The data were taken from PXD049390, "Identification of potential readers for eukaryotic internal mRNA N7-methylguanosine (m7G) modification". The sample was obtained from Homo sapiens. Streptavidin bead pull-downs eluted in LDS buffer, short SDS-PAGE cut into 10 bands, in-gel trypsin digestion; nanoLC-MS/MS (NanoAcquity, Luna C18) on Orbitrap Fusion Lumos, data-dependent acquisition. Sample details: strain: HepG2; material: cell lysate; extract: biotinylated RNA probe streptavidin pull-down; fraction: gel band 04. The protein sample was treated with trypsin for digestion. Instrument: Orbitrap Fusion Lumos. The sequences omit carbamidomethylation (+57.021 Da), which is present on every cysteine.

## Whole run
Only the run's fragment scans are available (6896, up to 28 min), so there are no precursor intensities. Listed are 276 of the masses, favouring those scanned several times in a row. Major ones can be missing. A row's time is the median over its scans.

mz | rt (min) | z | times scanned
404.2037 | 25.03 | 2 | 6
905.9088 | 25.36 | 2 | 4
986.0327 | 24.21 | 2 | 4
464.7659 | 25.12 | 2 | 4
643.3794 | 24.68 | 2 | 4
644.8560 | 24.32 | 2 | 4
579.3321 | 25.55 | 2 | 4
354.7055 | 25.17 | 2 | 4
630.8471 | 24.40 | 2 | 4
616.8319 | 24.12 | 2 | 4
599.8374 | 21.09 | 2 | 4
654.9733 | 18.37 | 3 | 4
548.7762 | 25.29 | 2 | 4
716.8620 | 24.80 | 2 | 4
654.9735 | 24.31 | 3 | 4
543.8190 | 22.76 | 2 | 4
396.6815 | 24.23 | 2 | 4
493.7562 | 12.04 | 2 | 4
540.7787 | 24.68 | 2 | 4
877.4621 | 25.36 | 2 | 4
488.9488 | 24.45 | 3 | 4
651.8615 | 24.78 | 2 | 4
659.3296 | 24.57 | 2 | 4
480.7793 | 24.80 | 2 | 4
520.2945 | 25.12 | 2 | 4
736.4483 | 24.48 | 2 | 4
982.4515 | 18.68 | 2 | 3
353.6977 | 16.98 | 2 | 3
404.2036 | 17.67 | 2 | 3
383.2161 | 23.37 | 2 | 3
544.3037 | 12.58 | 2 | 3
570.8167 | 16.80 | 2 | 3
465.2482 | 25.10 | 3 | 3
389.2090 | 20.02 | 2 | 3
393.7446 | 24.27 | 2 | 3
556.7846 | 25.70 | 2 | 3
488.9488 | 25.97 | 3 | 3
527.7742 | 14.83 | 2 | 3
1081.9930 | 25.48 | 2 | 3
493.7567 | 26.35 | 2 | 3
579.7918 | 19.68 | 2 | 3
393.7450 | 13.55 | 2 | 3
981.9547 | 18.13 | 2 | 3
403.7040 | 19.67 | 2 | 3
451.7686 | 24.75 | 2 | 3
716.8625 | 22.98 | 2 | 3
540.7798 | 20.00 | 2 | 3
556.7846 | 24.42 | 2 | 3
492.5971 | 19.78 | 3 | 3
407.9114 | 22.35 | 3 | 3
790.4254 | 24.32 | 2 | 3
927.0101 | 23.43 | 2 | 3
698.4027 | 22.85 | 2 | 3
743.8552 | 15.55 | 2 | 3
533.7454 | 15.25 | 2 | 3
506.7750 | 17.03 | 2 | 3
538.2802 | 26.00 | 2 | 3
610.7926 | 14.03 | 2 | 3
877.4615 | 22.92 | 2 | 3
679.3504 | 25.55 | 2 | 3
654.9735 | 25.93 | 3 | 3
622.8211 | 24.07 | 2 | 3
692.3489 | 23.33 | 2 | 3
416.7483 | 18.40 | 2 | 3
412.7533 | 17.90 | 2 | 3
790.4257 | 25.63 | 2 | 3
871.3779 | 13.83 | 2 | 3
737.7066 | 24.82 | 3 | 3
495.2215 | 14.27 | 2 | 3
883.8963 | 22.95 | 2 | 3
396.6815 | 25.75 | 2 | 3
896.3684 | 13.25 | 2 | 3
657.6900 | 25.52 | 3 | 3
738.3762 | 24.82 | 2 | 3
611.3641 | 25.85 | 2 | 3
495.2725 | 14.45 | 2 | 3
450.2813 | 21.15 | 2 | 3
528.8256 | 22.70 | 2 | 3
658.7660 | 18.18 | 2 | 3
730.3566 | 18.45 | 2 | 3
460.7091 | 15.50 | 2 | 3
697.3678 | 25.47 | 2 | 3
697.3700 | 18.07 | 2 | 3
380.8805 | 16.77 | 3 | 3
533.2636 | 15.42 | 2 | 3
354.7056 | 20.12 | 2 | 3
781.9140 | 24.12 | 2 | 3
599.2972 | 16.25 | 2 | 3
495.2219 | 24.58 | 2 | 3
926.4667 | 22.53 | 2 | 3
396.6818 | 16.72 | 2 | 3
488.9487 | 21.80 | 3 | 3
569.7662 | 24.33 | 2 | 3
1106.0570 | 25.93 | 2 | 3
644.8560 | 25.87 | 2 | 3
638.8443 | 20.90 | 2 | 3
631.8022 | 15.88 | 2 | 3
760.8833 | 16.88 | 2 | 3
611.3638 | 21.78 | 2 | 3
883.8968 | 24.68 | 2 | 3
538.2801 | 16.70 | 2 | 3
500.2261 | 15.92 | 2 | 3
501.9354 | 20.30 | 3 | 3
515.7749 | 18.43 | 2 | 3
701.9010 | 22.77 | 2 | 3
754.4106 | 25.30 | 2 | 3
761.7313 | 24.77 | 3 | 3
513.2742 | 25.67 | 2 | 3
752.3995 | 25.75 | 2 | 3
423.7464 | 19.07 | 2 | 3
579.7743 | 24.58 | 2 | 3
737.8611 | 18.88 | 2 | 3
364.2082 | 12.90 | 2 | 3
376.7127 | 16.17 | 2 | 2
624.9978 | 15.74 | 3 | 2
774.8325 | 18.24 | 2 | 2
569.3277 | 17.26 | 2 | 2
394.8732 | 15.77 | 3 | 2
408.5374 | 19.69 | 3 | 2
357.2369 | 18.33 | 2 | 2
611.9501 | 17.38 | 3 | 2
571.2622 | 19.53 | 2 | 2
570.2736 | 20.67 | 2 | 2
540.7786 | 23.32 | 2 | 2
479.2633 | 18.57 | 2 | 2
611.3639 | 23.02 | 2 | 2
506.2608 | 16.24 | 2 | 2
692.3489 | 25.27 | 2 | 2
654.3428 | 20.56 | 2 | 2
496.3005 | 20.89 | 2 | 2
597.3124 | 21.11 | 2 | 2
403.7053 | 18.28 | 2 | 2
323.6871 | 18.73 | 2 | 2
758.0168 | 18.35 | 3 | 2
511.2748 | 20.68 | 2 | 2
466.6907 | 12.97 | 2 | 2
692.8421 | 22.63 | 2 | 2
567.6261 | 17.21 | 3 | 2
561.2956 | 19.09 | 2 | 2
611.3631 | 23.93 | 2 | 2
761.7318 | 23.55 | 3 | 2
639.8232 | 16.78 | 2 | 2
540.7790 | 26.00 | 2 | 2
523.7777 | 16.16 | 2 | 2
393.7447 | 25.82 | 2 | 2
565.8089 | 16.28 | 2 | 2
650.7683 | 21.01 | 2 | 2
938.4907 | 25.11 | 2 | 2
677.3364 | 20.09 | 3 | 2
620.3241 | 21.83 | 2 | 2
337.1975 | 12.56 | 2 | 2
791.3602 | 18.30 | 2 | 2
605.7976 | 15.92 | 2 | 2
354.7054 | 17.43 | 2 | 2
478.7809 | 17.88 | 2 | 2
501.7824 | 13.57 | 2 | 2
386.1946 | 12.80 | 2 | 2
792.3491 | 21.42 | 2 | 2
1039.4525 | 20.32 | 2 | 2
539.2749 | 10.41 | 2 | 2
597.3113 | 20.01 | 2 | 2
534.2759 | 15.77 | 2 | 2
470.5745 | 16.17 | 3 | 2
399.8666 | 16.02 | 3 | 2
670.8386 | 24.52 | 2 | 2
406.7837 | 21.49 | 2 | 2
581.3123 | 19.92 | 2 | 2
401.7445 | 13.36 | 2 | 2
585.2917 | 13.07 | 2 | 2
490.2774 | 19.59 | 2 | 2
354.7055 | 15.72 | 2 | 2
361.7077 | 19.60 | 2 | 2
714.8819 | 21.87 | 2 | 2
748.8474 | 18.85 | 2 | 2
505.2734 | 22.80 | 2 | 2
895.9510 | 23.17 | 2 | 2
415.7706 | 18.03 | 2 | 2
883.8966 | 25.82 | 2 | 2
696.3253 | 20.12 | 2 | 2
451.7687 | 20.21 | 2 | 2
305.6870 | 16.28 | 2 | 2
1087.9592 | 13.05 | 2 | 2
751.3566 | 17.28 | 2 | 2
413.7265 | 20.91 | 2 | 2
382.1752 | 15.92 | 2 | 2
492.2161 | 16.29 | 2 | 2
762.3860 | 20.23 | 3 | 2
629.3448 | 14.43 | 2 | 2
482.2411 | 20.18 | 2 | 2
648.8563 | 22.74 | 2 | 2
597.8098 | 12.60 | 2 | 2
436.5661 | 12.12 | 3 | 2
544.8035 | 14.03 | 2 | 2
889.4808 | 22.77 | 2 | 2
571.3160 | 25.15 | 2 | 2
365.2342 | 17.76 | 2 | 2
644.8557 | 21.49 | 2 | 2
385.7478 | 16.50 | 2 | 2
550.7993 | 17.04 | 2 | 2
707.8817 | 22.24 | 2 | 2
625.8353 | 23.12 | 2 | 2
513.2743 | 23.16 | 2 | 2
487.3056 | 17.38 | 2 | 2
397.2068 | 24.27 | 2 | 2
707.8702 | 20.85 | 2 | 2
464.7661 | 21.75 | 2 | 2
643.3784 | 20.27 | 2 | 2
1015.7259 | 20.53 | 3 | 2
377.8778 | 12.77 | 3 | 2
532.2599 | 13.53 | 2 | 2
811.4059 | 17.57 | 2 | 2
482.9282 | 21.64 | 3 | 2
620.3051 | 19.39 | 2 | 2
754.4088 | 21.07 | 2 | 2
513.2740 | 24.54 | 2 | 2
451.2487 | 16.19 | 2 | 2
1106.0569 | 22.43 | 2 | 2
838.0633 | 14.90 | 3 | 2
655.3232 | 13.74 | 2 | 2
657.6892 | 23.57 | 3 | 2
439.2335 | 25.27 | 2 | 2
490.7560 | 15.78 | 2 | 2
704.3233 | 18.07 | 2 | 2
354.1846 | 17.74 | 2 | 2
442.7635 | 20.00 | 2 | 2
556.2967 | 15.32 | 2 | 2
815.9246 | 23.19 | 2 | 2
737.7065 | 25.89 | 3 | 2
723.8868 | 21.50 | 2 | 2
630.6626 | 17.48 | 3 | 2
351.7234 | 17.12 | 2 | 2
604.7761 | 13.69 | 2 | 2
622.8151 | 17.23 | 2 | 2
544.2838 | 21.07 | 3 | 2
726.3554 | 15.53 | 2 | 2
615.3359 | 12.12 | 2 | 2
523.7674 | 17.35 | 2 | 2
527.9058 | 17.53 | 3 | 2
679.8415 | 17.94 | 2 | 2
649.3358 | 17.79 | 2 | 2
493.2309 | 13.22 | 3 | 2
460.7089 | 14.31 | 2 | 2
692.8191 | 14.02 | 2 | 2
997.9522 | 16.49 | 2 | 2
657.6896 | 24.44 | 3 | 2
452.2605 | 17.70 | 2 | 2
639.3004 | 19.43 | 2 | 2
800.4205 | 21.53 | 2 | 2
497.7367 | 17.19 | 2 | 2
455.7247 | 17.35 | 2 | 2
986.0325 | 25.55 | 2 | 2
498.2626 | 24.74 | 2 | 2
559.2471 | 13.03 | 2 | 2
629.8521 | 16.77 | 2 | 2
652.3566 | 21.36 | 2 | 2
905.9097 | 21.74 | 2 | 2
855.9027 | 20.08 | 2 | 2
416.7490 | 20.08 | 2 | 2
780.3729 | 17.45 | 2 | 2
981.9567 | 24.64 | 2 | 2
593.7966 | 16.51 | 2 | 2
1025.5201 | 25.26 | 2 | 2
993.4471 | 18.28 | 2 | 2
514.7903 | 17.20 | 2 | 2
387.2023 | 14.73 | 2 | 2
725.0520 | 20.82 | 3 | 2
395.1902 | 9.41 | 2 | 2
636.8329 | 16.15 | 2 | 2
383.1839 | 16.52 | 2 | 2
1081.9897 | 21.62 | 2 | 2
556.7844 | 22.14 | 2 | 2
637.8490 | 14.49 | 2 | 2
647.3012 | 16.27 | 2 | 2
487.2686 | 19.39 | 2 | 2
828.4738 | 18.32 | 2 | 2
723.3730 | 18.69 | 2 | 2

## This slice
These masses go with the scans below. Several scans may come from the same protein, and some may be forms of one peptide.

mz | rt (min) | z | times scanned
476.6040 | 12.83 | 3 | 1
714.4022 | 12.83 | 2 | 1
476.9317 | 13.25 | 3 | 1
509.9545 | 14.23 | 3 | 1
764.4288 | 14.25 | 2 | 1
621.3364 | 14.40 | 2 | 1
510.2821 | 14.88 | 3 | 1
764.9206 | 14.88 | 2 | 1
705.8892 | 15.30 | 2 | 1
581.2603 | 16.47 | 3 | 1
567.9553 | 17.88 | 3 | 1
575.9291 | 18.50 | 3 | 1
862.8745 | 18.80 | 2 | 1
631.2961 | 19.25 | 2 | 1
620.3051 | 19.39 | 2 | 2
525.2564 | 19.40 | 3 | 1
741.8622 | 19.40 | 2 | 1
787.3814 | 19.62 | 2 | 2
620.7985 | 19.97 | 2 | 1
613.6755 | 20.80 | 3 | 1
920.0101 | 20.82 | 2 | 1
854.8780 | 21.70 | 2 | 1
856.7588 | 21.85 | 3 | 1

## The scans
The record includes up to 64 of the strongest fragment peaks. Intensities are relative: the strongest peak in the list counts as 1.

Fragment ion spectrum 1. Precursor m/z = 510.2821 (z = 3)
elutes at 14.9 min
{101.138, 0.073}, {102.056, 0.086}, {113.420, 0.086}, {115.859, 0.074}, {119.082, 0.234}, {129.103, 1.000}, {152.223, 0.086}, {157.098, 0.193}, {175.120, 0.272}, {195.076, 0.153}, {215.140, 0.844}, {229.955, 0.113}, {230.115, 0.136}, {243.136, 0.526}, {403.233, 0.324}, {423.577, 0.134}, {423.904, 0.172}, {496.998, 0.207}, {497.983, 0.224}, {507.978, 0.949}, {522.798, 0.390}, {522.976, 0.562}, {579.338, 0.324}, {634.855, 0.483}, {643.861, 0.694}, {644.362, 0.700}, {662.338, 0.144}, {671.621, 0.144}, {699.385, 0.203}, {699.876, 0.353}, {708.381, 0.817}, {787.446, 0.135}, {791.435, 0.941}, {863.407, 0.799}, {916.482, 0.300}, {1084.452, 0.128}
Peak labels: 175.120 [y1 +R], 403.233 [y3 +LD], 787.446 [y6 +QQK], 916.482 [y7 +Q(+0.98)], 522.798 [y8^2 +K], 579.338 [y9^2 +L], 643.861 [y10^2 +E], 708.381 [y11^2 +E], 243.136 [b2 +LE], 634.855 [y10-18^2], 699.385 [y11-18^2], 699.876 [y11-17^2], 215.140 [a2], 102.056 [Imm-E], 644.362 [y10^2 iso1]
Candidate: LEELKQ(+0.98)QQKLDR
Confidence: probable, 95%
Competing matches: none close

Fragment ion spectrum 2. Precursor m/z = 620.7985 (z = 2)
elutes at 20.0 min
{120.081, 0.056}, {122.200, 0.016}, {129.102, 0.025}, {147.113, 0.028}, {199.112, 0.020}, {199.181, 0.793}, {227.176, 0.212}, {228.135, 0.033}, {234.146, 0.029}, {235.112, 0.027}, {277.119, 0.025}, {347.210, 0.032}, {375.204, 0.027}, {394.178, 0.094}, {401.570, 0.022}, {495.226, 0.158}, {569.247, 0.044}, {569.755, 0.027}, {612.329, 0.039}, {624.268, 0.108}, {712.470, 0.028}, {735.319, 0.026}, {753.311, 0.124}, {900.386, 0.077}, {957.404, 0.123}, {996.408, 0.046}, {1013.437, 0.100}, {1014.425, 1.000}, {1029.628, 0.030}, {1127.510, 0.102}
Peak labels: 147.113 [y1 +K], 234.146 [y2 +S], 394.178 [y3 +C], 495.226 [y4 +T], 624.268 [y5 +E], 753.311 [y6 +Q(+0.98)], 900.386 [y7 +F], 957.404 [y8 +G], 1014.425 [y9 +G], 1127.510 [y10 +L], 227.176 [b2 +LL], 129.102 [y1-18], 996.408 [y9-18], 199.181 [a2], 228.135 [int LGG], 277.119 [int FQ(+0.98)], 375.204 [int LGGF], 120.081 [Imm-F]
Candidate: LLGGFQ(+0.98)ETCSK
Confidence: secure, 99%
Competing matches: none close

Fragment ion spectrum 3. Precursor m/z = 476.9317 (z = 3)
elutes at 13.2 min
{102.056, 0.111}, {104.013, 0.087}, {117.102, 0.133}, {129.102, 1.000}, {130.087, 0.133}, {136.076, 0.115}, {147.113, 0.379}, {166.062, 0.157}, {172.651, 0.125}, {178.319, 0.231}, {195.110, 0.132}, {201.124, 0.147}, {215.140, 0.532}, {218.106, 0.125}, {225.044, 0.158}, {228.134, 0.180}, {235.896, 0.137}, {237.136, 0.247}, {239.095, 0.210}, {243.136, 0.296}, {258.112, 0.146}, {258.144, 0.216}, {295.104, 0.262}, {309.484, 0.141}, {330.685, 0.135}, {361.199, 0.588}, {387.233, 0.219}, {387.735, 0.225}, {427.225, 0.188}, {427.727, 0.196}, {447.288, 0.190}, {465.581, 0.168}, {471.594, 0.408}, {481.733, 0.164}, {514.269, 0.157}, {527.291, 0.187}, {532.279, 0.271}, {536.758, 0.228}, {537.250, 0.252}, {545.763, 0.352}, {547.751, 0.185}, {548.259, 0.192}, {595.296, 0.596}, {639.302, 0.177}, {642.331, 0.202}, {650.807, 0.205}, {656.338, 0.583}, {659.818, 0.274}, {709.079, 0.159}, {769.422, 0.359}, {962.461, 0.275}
Peak labels: 147.113 [y1 +K], 532.279 [y4 +Q(+0.98)QQ], 330.685 [y5^2 +K], 387.233 [y6^2 +L], 527.291 [b4], 656.338 [b5 +E], 769.422 [b6 +L], 129.102 [y1-18], 130.087 [y1-17], 258.144 [y2-17], 639.302 [b5-17], 102.056 [Imm-E]
Candidate: QRLEELKQ(+0.98)QQK
Confidence: uncertain, 40%
Competing matches: QRLEELKQQQ(+0.98)K, outside chance, 35%; QRLEELKQQ(+0.98)QK, outside chance, 25%
These differ only in where the modification sits.

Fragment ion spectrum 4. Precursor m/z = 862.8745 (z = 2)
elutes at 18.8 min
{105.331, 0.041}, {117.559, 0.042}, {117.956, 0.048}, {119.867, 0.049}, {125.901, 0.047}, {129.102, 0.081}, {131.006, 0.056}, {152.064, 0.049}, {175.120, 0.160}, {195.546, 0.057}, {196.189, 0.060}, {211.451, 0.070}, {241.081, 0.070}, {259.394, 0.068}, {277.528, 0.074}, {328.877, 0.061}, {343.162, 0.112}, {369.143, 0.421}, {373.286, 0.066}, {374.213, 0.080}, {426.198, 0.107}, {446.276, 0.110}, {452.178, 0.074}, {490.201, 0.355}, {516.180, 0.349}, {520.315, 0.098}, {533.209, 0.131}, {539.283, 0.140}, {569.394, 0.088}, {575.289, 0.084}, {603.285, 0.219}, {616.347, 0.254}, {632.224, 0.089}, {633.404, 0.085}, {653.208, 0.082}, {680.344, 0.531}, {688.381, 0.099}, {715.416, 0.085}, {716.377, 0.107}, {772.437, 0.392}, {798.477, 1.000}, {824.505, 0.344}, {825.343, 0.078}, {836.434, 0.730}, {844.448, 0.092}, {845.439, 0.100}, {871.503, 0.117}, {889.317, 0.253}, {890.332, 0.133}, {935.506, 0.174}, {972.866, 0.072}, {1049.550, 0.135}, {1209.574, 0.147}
Peak labels: 175.120 [y1 +R], 446.276 [y4 +GLT], 680.344 [y6 +SM(+15.99)], 836.434 [y8 +GV], 935.506 [y9 +V], 1049.550 [y10 +N], 1209.574 [y11 +C], 241.081 [b2 +(-17.03)-QE], 369.143 [b3 +Q], 516.180 [b4 +M(+15.99)], 889.317 [b7 +CNV], 616.347 [y6-64], 715.416 [y7-64], 772.437 [y8-64], 871.503 [y9-64], 452.178 [b4-64]
Candidate: (-17.03)-QEQM(+15.99)CNVGVSM(+15.99)GLTR
Confidence: secure, 99%
Competing matches: none close

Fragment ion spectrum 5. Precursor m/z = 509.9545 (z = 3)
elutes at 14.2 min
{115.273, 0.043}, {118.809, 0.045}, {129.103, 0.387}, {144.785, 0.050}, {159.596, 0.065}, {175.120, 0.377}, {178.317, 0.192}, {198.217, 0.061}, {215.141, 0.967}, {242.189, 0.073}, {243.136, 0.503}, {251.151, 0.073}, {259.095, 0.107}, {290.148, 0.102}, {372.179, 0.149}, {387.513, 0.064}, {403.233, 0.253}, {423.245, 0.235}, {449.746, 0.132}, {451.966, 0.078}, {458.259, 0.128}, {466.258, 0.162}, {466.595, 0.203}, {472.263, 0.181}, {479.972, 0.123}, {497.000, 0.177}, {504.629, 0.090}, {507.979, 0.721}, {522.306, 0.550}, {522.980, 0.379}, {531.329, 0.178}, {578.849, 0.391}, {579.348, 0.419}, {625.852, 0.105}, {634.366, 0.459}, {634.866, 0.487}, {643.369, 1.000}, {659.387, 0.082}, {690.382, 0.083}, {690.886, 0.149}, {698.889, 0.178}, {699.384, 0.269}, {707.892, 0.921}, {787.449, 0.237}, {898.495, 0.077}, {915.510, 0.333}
Compared with scan 1, this peptide measures about 0.98 Da lighter. Shared peaks include that scan's b2, y1, y3 and y6. Shifted by that mass, divided by the ion's charge: that scan's y7 to 915.510, y8^2 to 522.306, y9^2 to 578.849, y10^2 to 643.369, y11^2 to 707.892.
Peak labels: 175.120 [y1 +R], 290.148 [y2 +D], 403.233 [y3 +L], 531.329 [y4 +K], 659.387 [y5 +Q], 787.449 [y6 +Q], 915.510 [y7 +Q], 458.259 [y7^2], 522.306 [y8^2 +K], 578.849 [y9^2 +L], 643.369 [y10^2 +E], 707.892 [y11^2 +E], 472.263 [y11^3], 243.136 [b2 +LE], 372.179 [b3 +E], 449.746 [y7-17^2], 634.366 [y10-18^2], 698.889 [y11-18^2], 699.384 [y11-17^2], 215.141 [a2], 242.189 [int LK], 259.095 [int EE], 579.348 [y9^2 iso1], 634.866 [y10-18^2 iso1]
Candidate: LEELKQQQKLDR
Confidence: secure, 99%
Competing matches: none close

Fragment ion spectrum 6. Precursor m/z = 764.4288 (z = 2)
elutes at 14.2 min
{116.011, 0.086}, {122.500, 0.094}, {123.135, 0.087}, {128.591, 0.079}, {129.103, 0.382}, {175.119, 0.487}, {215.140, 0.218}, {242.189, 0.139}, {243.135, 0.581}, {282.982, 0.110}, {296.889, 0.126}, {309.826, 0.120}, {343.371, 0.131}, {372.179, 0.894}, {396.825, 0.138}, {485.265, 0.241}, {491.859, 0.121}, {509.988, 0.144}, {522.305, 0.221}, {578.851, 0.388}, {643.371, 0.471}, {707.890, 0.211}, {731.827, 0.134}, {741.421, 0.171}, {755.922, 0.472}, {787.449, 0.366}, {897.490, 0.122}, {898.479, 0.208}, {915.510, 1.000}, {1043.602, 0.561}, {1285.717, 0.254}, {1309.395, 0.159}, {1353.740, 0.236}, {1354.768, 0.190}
Same neutral mass as scan 5, at another charge and at about the same time. Shared peaks include scan 5's b3, y1, y6, y7, y8^2, y9^2, y10^2 and y11^2.
Peak labels: 175.119 [y1 +R], 787.449 [y6], 915.510 [y7 +Q], 1043.602 [y8 +K], 522.305 [y8^2], 578.851 [y9^2 +L], 1285.717 [y10 +E], 643.371 [y10^2], 707.890 [y11^2 +E], 243.135 [b2 +LE], 372.179 [b3 +E], 485.265 [b4 +L], 741.421 [b6 +KQ], 1353.740 [b11], 897.490 [y7-18], 898.479 [y7-17], 215.140 [a2], 755.922 [precursor-17^2], 242.189 [int LK]
Candidate: LEELKQQQKLDR
Confidence: secure, 99%
Competing matches: none close

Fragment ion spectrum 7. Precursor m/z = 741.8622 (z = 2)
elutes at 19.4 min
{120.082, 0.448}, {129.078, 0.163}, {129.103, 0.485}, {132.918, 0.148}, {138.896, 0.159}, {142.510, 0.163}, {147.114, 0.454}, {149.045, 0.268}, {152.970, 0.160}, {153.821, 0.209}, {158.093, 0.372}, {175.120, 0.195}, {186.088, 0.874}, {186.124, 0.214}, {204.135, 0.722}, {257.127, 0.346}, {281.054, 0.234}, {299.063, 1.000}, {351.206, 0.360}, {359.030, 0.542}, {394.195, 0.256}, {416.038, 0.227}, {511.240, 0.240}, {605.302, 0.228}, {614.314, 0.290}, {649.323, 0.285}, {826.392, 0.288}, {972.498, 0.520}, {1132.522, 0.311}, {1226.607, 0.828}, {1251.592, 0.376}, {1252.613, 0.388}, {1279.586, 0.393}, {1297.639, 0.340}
Peak labels: 147.114 [y1 +K], 204.135 [y2 +G], 351.206 [y3 +F], 511.240 [y4 +C], 826.392 [y7 +SEV], 1226.607 [y10 +PFR], 1297.639 [y11 +A], 649.323 [y11^2], 186.088 [b2 +NA], 257.127 [b3 +A], 972.498 [b9], 1132.522 [b10 +C], 1279.586 [b11 +F], 129.103 [y1-18], 186.124 [y2-18], 605.302 [y10-17^2], 158.093 [a2], 120.082 [Imm-F]
Candidate: NAAPFRSEVCFGK
Confidence: secure, 99%
Competing matches: none close

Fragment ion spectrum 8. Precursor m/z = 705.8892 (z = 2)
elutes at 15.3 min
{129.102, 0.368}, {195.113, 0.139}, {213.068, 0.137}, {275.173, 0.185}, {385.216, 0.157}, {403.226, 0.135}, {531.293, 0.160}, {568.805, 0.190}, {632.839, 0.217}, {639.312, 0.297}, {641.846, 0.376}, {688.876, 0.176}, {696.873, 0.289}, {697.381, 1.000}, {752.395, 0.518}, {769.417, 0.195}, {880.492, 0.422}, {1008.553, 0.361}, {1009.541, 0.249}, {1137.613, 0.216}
Peak labels: 275.173 [y2 +QK], 403.226 [y3 +Q], 531.293 [y4 +Q], 639.312 [b5], 752.395 [b6 +L], 880.492 [b7 +K], 1008.553 [b8 +Q], 568.805 [b9^2 +Q], 632.839 [b10^2 +Q], 129.102 [y1-18], 697.381 [precursor-17^2]
Candidate: (-17.03)-QRLEELKQQQK
Confidence: secure, 99%
Competing matches: none close

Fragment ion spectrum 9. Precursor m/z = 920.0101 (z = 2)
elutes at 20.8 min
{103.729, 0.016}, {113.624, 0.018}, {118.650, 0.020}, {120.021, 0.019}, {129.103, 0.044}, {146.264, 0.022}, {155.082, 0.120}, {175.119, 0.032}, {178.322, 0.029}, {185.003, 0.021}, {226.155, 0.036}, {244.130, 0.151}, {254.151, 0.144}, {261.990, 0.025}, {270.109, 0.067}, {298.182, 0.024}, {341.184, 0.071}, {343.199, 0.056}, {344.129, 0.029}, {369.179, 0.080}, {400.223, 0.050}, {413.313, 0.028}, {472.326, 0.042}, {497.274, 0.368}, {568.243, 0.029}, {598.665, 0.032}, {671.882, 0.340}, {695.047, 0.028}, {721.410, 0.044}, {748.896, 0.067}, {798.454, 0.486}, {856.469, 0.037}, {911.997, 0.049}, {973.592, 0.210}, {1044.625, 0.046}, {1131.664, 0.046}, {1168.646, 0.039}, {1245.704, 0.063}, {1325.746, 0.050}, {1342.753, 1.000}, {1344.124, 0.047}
Peak labels: 175.119 [y1 +R], 472.326 [y4 +ALL], 973.592 [y8], 1044.625 [y9 +A], 1131.664 [y10 +S], 1245.704 [y11 +N], 1342.753 [y12 +P], 671.882 [y12^2], 721.410 [y13^2 +V], 798.454 [y15^2 +PG], 244.130 [b2 +KD], 341.184 [b3 +P], 497.274 [b5 +GV], 155.082 [int PG], 254.151 [int PGV], 270.109 [int DPG], 369.179 [int DPGV]
Candidate: KDPGVPNSAPFKEALLR
Confidence: secure, 99%
Competing matches: none close

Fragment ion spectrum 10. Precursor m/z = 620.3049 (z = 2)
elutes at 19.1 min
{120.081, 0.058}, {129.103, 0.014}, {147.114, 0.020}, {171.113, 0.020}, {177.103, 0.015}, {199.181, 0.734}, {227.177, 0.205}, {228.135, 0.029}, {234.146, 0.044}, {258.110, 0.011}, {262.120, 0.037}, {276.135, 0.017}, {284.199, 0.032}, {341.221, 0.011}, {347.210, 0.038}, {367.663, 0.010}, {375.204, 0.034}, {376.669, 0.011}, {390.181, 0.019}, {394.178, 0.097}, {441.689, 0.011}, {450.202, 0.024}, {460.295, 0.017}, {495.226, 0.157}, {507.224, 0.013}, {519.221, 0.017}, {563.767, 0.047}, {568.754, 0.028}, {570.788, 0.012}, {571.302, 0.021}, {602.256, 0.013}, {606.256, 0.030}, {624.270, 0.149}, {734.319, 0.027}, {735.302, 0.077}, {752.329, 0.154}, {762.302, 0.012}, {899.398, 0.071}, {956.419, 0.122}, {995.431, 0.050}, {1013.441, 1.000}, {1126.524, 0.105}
Against scan 2, the neutral mass is about 0.99 Da lighter. Recurring here: scan 2's b2, y1, y2, y3, y4 and y5. Moved by the same mass: that scan's y6 to 752.329, y7 to 899.398, y8 to 956.419, y9 to 1013.441, y10 to 1126.524.
Peak labels: 147.114 [y1 +K], 234.146 [y2 +S], 394.178 [y3 +C], 495.226 [y4 +T], 624.270 [y5 +E], 752.329 [y6 +Q], 376.669 [y6^2], 899.398 [y7 +F], 450.202 [y7^2], 956.419 [y8 +G], 1013.441 [y9 +G], 507.224 [y9^2], 1126.524 [y10 +L], 563.767 [y10^2], 227.177 [b2 +LL], 284.199 [b3 +G], 341.221 [b4 +G], 129.103 [y1-18], 606.256 [y5-18], 734.319 [y6-18], 735.302 [y6-17], 367.663 [y6-18^2], 441.689 [y7-17^2], 995.431 [y9-18], 199.181 [a2], 171.113 [int LG], 228.135 [int LGG], 258.110 [int QE], 262.120 [int GGF], 276.135 [int FQ], 375.204 [int LGGF], 390.181 [int GGFQ], 120.081 [Imm-F]
Candidate: LLGGFQETCSK
Confidence: secure, 99%
Competing matches: none close

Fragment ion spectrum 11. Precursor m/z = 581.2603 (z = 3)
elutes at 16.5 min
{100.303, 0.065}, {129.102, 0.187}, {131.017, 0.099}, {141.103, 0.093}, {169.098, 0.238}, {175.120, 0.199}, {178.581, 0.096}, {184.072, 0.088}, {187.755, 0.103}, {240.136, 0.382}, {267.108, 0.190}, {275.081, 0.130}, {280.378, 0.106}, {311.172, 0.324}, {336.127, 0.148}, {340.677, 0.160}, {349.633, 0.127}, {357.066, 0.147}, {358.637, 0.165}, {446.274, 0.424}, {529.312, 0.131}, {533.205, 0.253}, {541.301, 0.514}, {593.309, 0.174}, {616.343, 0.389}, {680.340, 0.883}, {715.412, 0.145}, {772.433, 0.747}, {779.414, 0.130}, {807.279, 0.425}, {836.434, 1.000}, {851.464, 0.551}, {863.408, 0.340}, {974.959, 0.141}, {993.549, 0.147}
Compared with scan 4, this peptide measures about 17.02 Da heavier. The peaks in common include scan 4's y1, y4, y6 and y8. Shifted by that mass: scan 4's b4 to 533.205.
Peak labels: 175.120 [y1 +R], 446.274 [y4 +GLT], 593.309 [y5 +M(+15.99)], 680.340 [y6 +S], 340.677 [y6^2], 779.414 [y7 +V], 836.434 [y8 +G], 533.205 [b4], 807.279 [b6 +CN], 529.312 [y5-64], 616.343 [y6-64], 715.412 [y7-64], 772.433 [y8-64]
Candidate: QEQM(+15.99)CNVGVSM(+15.99)GLTR
Confidence: secure, 99%
Competing matches: none close

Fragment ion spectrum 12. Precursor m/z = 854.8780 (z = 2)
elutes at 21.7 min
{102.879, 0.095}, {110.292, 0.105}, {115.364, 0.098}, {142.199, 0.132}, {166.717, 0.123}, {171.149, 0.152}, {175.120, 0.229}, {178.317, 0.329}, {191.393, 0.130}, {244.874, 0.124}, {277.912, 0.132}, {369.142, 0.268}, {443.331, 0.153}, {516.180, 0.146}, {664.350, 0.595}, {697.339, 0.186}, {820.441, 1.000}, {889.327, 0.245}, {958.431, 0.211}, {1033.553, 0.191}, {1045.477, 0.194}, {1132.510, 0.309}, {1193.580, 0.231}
Compared with scan 4, the neutral mass is about 15.99 Da lighter. The peaks in common include that scan's b3, b4, b7 and y1. Shifted by that mass: scan 4's y6 to 664.350, y8 to 820.441, y10 to 1033.553, y11 to 1193.580.
Peak labels: 175.120 [y1 +R], 664.350 [y6], 820.441 [y8 +GV], 1033.553 [y10 +NV], 1193.580 [y11 +C], 369.142 [b3 +(-17.03)-QEQ], 516.180 [b4 +M(+15.99)], 889.327 [b7 +CNV]
Candidate: (-17.03)-QEQM(+15.99)CNVGVSMGLTR
Confidence: probable, 90%
Competing matches: none close

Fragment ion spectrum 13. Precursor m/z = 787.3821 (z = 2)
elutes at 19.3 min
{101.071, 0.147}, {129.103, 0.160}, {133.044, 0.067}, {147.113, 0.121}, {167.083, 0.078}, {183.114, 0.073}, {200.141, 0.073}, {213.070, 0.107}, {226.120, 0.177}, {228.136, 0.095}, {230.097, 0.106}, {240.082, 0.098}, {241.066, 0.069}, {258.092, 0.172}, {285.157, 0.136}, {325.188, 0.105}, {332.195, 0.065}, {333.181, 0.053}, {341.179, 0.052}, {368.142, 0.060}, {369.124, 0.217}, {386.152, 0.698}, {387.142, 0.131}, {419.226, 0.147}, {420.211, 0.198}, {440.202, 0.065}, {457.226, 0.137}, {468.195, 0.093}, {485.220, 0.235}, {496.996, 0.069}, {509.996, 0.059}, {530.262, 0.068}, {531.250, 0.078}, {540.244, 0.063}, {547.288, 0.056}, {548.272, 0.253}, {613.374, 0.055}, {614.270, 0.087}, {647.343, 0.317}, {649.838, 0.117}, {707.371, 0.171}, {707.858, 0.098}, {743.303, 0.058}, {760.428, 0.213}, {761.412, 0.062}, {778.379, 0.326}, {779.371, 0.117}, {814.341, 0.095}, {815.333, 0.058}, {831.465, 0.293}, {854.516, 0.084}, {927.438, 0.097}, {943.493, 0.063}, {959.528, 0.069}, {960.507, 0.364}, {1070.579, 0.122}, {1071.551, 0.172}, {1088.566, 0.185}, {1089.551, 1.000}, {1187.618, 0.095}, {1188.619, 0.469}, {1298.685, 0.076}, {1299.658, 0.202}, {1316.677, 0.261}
Peak labels: 147.113 [y1 +K], 333.181 [y3 +GQ(+0.98)], 420.211 [y4 +S], 548.272 [y5 +Q], 647.343 [y6 +V], 760.428 [y7 +I], 831.465 [y8 +A], 960.507 [y9 +E], 1089.551 [y10 +E], 1188.619 [y11 +V], 1316.677 [y12 +Q], 707.371 [y13^2 +P], 258.092 [b2 +CP], 386.152 [b3 +Q], 485.220 [b4 +V], 614.270 [b5 +E], 743.303 [b6 +E], 814.341 [b7 +A], 927.438 [b8 +I], 129.103 [y1-18], 530.262 [y5-18], 531.250 [y5-17], 943.493 [y9-17], 1071.551 [y10-18], 1298.685 [y12-18], 1299.658 [y12-17], 649.838 [y12-18^2], 240.082 [b2-18], 368.142 [b3-18], 369.124 [b3-17], 468.195 [b4-17], 133.044 [a1], 230.097 [a2], 457.226 [a4], 778.379 [precursor-18^2], 200.141 [int QV-28], 226.120 [int PQ], 228.136 [int QV], 325.188 [int PQV], 101.071 [Imm-Q]
Candidate: CPQVEEAIVQSGQ(+0.98)K
Confidence: favoured, 70%
Competing matches: CPQVEEAIVQ(+0.98)SGQK, outside chance, 25%
These differ only in where the modification sits.

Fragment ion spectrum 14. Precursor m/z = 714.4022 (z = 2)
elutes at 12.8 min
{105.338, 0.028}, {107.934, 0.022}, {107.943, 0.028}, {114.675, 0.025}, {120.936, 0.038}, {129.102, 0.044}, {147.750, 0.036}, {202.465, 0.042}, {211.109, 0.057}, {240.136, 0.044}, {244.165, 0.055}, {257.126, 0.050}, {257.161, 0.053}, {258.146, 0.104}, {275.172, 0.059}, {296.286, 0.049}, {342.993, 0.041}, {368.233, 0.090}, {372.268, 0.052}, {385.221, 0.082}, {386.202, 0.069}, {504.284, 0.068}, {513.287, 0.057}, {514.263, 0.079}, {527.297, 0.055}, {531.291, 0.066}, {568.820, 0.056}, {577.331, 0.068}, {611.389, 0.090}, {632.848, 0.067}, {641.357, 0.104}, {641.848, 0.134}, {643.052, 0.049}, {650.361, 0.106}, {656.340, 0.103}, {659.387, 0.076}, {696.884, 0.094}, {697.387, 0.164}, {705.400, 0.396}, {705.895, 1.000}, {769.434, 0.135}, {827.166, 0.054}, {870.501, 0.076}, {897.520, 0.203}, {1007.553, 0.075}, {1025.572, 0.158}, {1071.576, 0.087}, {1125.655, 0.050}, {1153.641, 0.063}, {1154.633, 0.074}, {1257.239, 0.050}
Compared with scan 8, this peptide measures about 17.03 Da heavier. The peaks in common include that scan's y2 and y4. Moved by the same mass, divided by the ion's charge: scan 8's b5 to 656.340, b6 to 769.434, b7 to 897.520, b8 to 1025.572, b9^2 to 577.331.
Peak labels: 275.172 [y2 +QK], 531.291 [y4 +QQ], 659.387 [y5 +K], 650.361 [y10^2], 527.297 [b4], 656.340 [b5 +E], 769.434 [b6 +L], 385.221 [b6^2], 897.520 [b7 +K], 1025.572 [b8 +Q], 513.287 [b8^2], 1153.641 [b9 +Q], 577.331 [b9^2], 641.357 [b10^2 +Q], 129.102 [y1-18], 257.161 [y2-18], 258.146 [y2-17], 386.202 [y3-17], 514.263 [y4-17], 1125.655 [y9-18], 641.848 [y10-17^2], 1007.553 [b8-18], 504.284 [b8-18^2], 568.820 [b9-17^2], 632.848 [b10-17^2], 705.400 [precursor-18^2], 705.895 [precursor-17^2], 257.126 [int QQ]
Candidate: QRLEELKQQQK
Confidence: secure, 99%
Competing matches: none close

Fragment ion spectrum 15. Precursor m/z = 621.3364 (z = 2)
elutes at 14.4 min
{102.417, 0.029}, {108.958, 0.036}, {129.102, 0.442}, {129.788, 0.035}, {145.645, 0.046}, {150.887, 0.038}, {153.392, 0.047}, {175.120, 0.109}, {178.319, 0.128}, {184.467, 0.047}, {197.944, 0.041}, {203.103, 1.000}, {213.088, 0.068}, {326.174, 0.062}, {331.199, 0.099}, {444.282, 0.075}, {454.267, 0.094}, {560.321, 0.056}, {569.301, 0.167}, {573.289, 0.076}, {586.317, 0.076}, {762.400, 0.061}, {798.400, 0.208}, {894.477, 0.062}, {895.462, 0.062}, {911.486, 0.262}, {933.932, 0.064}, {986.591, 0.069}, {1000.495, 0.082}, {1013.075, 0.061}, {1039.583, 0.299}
Peak labels: 203.103 [y2 +PS], 331.199 [y3 +K], 444.282 [y4 +I], 1000.495 [y9], 586.317 [b5], 798.400 [b7 +PD], 911.486 [b8 +I], 1039.583 [b9 +K], 454.267 [b4-18], 213.088 [int PD], 326.174 [int PDI]
Candidate: KLETNPDIKPS
Confidence: probable, 90%
Competing matches: none close

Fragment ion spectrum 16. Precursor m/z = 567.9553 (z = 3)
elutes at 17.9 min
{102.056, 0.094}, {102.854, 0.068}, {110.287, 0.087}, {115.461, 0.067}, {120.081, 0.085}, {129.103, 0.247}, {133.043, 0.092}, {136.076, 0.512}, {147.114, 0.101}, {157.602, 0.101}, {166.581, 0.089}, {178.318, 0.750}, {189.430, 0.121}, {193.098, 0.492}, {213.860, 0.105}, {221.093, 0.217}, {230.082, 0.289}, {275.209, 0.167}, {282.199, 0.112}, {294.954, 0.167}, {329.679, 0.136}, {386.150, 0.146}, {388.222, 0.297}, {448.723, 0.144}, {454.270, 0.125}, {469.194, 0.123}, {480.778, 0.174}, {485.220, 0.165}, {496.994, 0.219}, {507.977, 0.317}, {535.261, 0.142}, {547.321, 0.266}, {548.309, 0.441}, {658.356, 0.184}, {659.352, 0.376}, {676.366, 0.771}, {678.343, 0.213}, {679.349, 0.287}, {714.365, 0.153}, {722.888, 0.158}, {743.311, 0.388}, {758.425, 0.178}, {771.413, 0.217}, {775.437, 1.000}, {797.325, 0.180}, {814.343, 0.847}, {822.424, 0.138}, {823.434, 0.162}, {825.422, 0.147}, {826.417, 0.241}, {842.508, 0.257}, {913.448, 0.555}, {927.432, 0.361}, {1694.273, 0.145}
Peak labels: 147.114 [y1 +K], 275.209 [y2 +K], 548.309 [y5 +SGQ(+0.98)], 676.366 [y6 +Q], 775.437 [y7 +V], 388.222 [y7^2], 722.888 [y13^2], 771.413 [y14^2 +P], 386.150 [b3 +CPQ], 485.220 [b4 +V], 743.311 [b6 +EE], 814.343 [b7 +A], 927.432 [b8 +I], 129.103 [y1-18], 658.356 [y6-18], 329.679 [y6-18^2], 714.365 [y13-17^2], 797.325 [b7-17], 133.043 [a1], 102.056 [Imm-E]
Candidate: CPQVEEAIVQSGQ(+0.98)KK
Confidence: favoured, 65%
Competing matches: CPQVEEAIVQ(+0.98)SGQKK, outside chance, 15%
These differ only in where the modification sits.

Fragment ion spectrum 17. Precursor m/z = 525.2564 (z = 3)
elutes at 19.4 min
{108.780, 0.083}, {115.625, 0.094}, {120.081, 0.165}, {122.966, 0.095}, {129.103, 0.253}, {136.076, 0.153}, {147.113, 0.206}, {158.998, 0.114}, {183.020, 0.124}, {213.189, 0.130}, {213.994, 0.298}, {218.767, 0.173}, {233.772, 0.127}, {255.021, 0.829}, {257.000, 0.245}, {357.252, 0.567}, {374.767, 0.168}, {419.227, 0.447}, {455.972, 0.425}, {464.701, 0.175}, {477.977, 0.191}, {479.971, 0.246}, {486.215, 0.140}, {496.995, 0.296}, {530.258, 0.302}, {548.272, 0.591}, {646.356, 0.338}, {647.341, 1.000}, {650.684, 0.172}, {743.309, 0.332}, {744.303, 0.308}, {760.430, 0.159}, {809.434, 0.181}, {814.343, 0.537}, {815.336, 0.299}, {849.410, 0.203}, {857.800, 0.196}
Peak labels: 147.113 [y1 +K], 419.227 [y4 +SGQ], 548.272 [y5 +Q(+0.98)], 647.341 [y6 +V], 760.430 [y7 +I], 743.309 [b6], 814.343 [b7 +A], 129.103 [y1-18], 530.258 [y5-18]
Candidate: CPQVEEAIVQ(+0.98)SGQK
Confidence: probable, 90%
Competing matches: none close

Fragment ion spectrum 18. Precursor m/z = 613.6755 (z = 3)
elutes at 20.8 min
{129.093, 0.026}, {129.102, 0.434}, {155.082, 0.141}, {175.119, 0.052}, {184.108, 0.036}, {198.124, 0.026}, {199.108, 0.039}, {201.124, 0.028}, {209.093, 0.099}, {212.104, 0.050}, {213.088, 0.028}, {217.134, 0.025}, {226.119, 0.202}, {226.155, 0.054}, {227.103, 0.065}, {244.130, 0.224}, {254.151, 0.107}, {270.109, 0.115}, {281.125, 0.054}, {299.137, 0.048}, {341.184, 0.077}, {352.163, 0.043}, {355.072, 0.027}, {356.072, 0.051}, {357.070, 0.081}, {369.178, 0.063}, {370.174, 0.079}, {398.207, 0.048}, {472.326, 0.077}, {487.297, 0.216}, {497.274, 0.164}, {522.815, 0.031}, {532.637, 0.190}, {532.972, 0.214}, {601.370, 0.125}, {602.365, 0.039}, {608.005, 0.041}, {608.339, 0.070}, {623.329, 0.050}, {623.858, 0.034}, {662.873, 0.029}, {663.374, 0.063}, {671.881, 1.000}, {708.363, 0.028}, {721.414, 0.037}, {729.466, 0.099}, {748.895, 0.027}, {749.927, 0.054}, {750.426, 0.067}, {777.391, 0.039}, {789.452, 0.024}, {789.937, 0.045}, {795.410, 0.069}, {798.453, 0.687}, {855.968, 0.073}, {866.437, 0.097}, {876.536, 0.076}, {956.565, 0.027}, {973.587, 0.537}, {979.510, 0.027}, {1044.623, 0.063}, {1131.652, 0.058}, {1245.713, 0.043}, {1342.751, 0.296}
Same neutral mass as scan 9, at another charge and at about the same time. Shared peaks include scan 9's y8, y9, y10, y11, y12, y12^2, y13^2 and y15^2.
Peak labels: 175.119 [y1 +R], 472.326 [y4 +ALL], 601.370 [y5 +E], 729.466 [y6 +K], 876.536 [y7 +F], 973.587 [y8 +P], 487.297 [y8^2], 1044.623 [y9 +A], 522.815 [y9^2], 1131.652 [y10 +S], 1245.713 [y11 +N], 1342.751 [y12 +P], 671.881 [y12^2], 721.414 [y13^2 +V], 749.927 [y14^2 +G], 798.453 [y15^2 +P], 532.637 [y15^3], 855.968 [y16^2 +D], 244.130 [b2 +KD], 341.184 [b3 +P], 398.207 [b4 +G], 497.274 [b5 +V], 708.363 [b7 +PN], 795.410 [b8 +S], 866.437 [b9 +A], 956.565 [y8-17], 662.873 [y12-18^2], 663.374 [y12-17^2], 789.452 [y15-18^2], 789.937 [y15-17^2], 226.119 [b2-18], 227.103 [b2-17], 777.391 [b8-18], 608.005 [precursor-17^3], 155.082 [int PG], 184.108 [int PN-28], 212.104 [int PN], 213.088 [int DP], 254.151 [int PGV], 270.109 [int DPG], 281.125 [int PNS-18], 299.137 [int PNS], 369.178 [int DPGV], 370.174 [int PNSA], 532.972 [y15^3 iso1], 608.339 [precursor-17^3 iso1], 750.426 [y14^2 iso1]
Candidate: KDPGVPNSAPFKEALLR
Confidence: secure, 99%
Competing matches: none close

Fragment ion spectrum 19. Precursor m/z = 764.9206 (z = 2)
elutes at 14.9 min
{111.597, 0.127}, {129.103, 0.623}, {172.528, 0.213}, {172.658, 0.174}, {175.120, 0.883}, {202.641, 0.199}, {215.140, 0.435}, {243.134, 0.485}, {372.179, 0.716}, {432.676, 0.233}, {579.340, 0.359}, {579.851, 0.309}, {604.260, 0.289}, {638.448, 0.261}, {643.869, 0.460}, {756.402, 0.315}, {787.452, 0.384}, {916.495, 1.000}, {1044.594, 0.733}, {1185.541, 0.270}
The same neutral mass as scan 1, in a different charge state and at about the same time. Shared peaks include that scan's b2, y1, y6, y7, y9^2 and y10^2.
Peak labels: 175.120 [y1 +R], 787.452 [y6], 916.495 [y7 +Q(+0.98)], 1044.594 [y8 +K], 579.340 [y9^2 +L], 643.869 [y10^2 +E], 243.134 [b2 +LE], 372.179 [b3 +E], 215.140 [a2], 756.402 [precursor-17^2]
Candidate: LEELKQ(+0.98)QQKLDR
Confidence: probable, 90%
Competing matches: none close

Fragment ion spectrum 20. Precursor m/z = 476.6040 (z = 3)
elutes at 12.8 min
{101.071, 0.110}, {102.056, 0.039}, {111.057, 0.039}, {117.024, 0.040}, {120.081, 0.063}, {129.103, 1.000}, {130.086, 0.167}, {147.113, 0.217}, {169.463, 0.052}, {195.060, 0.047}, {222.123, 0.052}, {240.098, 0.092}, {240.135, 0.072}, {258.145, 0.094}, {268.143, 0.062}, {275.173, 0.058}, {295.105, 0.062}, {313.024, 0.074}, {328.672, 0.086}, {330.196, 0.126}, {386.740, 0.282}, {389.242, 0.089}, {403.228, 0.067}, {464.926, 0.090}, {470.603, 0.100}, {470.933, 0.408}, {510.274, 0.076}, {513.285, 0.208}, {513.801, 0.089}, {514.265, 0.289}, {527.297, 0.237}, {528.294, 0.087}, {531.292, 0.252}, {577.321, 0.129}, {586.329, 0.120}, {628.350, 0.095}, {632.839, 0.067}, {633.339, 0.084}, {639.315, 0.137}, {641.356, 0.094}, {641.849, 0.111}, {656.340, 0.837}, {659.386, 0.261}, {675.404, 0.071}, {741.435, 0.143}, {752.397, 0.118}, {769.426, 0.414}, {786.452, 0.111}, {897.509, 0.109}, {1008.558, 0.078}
Same neutral mass as scan 14, at another charge and at about the same time. The peaks in common include that scan's b5, b6, b7, b9^2, b10^2, y2, y4 and y5.
Peak labels: 147.113 [y1 +K], 275.173 [y2 +Q], 403.228 [y3 +Q], 531.292 [y4 +Q], 659.386 [y5 +K], 330.196 [y5^2], 386.740 [y6^2 +L], 527.297 [b4], 656.340 [b5 +E], 328.672 [b5^2], 769.426 [b6 +L], 897.509 [b7 +K], 577.321 [b9^2 +QQ], 641.356 [b10^2 +Q], 129.103 [y1-18], 130.086 [y1-17], 258.145 [y2-17], 514.265 [y4-17], 268.143 [b2-17], 510.274 [b4-17], 639.315 [b5-17], 752.397 [b6-17], 1008.558 [b8-17], 632.839 [b10-17^2], 101.071 [a1], 470.603 [precursor-18^3], 470.933 [precursor-17^3], 102.056 [Imm-E], 633.339 [b10-17^2 iso1]
Candidate: QRLEELKQQQK
Confidence: secure, 99%
Competing matches: none close

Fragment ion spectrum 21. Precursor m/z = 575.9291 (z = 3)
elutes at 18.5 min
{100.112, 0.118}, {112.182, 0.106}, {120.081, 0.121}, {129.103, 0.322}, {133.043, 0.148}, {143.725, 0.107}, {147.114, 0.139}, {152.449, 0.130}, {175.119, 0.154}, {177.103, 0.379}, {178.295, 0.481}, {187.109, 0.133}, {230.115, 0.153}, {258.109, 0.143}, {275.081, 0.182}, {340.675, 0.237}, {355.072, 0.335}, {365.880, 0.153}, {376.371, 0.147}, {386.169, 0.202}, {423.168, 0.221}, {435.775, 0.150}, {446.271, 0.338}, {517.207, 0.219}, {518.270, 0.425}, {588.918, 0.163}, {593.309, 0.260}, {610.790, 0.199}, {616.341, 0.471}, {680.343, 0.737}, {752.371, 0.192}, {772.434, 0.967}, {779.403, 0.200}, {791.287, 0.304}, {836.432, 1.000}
Relative to scan 11, the neutral mass is about 15.99 Da lighter. Shared peaks include scan 11's y1, y4, y5, y6, y6^2, y7 and y8. Moved by the same mass: scan 11's b4 to 517.207, b6 to 791.287.
Peak labels: 175.119 [y1 +R], 446.271 [y4 +GLT], 593.309 [y5 +M(+15.99)], 680.343 [y6 +S], 340.675 [y6^2], 779.403 [y7 +V], 836.432 [y8 +G], 258.109 [b2 +QE], 386.169 [b3 +Q], 517.207 [b4 +M], 791.287 [b6 +CN], 616.341 [y6-64], 772.434 [y8-64], 230.115 [a2], 187.109 [int VS], 275.081 [int CN], 133.043 [Imm-C(cam)]
Candidate: QEQMCNVGVSM(+15.99)GLTR
Confidence: secure, 99%
Competing matches: none close

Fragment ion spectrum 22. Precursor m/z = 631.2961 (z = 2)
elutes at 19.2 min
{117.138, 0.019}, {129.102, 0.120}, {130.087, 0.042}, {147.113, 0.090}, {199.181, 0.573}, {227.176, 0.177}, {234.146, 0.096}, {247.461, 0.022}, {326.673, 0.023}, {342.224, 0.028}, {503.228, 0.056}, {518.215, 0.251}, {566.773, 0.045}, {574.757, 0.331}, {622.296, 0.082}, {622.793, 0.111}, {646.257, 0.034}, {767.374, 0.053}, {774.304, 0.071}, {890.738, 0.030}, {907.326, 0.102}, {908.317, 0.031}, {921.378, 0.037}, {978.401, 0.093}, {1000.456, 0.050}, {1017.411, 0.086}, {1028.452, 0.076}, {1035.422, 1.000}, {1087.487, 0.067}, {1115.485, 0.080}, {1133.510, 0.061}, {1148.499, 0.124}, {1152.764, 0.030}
Compared with scan 10, the neutral mass is about 21.98 Da heavier. Shared peaks include that scan's b2, y1 and y2. Shifted by that mass, divided by the ion's charge: scan 10's y6 to 774.304, y7 to 921.378, y8 to 978.401, y9 to 1035.422, y9^2 to 518.215.
Peak labels: 147.113 [y1 +K], 234.146 [y2 +S], 774.304 [y6], 921.378 [y7 +F], 978.401 [y8 +G], 1035.422 [y9 +G], 518.215 [y9^2], 1148.499 [y10 +L], 574.757 [y10^2], 227.176 [b2 +LL], 767.374 [b7], 1028.452 [b9 +TC], 1115.485 [b10 +S], 129.102 [y1-18], 130.087 [y1-17], 1017.411 [y9-18], 199.181 [a2], 1000.456 [a9], 1087.487 [a10], 622.296 [precursor-18^2], 622.793 [precursor-18^2 iso1]
Candidate: LLGGFQETCSK, carrying a sodium ion in place of a proton (+21.982 Da) at an undetermined site
Confidence: probable, 90%
Competing matches: none close

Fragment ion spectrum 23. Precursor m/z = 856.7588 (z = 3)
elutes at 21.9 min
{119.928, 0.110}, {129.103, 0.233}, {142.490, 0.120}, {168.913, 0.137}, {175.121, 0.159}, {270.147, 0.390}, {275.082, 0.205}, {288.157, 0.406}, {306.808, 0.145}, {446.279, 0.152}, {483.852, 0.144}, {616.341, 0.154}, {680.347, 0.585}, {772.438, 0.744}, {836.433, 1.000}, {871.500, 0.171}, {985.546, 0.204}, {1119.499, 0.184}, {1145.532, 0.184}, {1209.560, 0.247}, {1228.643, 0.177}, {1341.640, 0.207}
Against scan 11, the neutral mass is about 826.50 Da heavier. The peaks in common include scan 11's y1, y4, y6 and y8.
Peak labels: 175.121 [y1 +R], 446.279 [y4 +GLT], 680.347 [y6 +SM(+15.99)], 836.433 [y8 +GV], 1209.560 [y11 +CNV], 288.157 [b3 +SSI], 1228.643 [b11], 616.341 [y6-64], 772.438 [y8-64], 871.500 [y9-64], 985.546 [y10-64], 270.147 [b3-18], 275.082 [int CN]
Candidate: SSIINSLKQEQMCNVGVSM(+15.99)GLTR
Confidence: probable, 90%
Competing matches: none close

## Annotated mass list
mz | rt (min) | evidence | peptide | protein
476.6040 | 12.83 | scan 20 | QRLEELKQQQK | GNL3
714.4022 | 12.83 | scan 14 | QRLEELKQQQK | GNL3
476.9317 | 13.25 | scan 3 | QRLEELKQ(+0.98)QQK (site uncertain) | GNL3
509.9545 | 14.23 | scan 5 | LEELKQQQKLDR | GNL3
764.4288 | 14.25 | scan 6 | LEELKQQQKLDR | GNL3
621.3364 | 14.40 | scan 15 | KLETNPDIKPS | GNL3
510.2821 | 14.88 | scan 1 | LEELKQ(+0.98)QQKLDR | GNL3
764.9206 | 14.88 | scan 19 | LEELKQ(+0.98)QQKLDR | GNL3
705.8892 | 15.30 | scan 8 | (-17.03)-QRLEELKQQQK | GNL3
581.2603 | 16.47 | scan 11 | QEQM(+15.99)CNVGVSM(+15.99)GLTR | GNL3
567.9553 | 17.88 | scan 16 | CPQVEEAIVQSGQ(+0.98)KK (uncertain) | GNL3, if the peptide is right
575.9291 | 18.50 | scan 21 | QEQMCNVGVSM(+15.99)GLTR | GNL3
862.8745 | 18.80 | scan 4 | (-17.03)-QEQM(+15.99)CNVGVSM(+15.99)GLTR | GNL3
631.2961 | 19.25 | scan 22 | LLGGFQETCSK with a sodium ion in place of a proton (+21.982 Da) (unlocalised) | GNL3
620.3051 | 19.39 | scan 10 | LLGGFQETCSK | GNL3
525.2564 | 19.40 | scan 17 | CPQVEEAIVQ(+0.98)SGQK | GNL3
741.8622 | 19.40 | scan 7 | NAAPFRSEVCFGK | GNL3
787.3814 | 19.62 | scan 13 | CPQVEEAIVQSGQ(+0.98)K (site uncertain) | GNL3
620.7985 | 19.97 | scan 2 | LLGGFQ(+0.98)ETCSK | GNL3
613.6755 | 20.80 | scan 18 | KDPGVPNSAPFKEALLR | GNL3
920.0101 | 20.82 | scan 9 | KDPGVPNSAPFKEALLR | GNL3
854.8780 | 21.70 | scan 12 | (-17.03)-QEQM(+15.99)CNVGVSMGLTR | GNL3
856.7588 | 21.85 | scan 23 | SSIINSLKQEQMCNVGVSM(+15.99)GLTR | GNL3

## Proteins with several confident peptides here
- Scans 1, 2, 3, 4, 5, 6, 7, 8, 9, 10, 11, 12, 13, 14, 15, 17, 18, 19, 20, 21, 22 and 23: 9 peptides of Guanine nucleotide-binding protein-like 3 (GNL3, Q9BVP2). These scans cover residues 46-62, 69-82, 91-101, 158-171, 225-237, 243-253 and 268-290 of its 549 residues. Scan 16 may belong here too.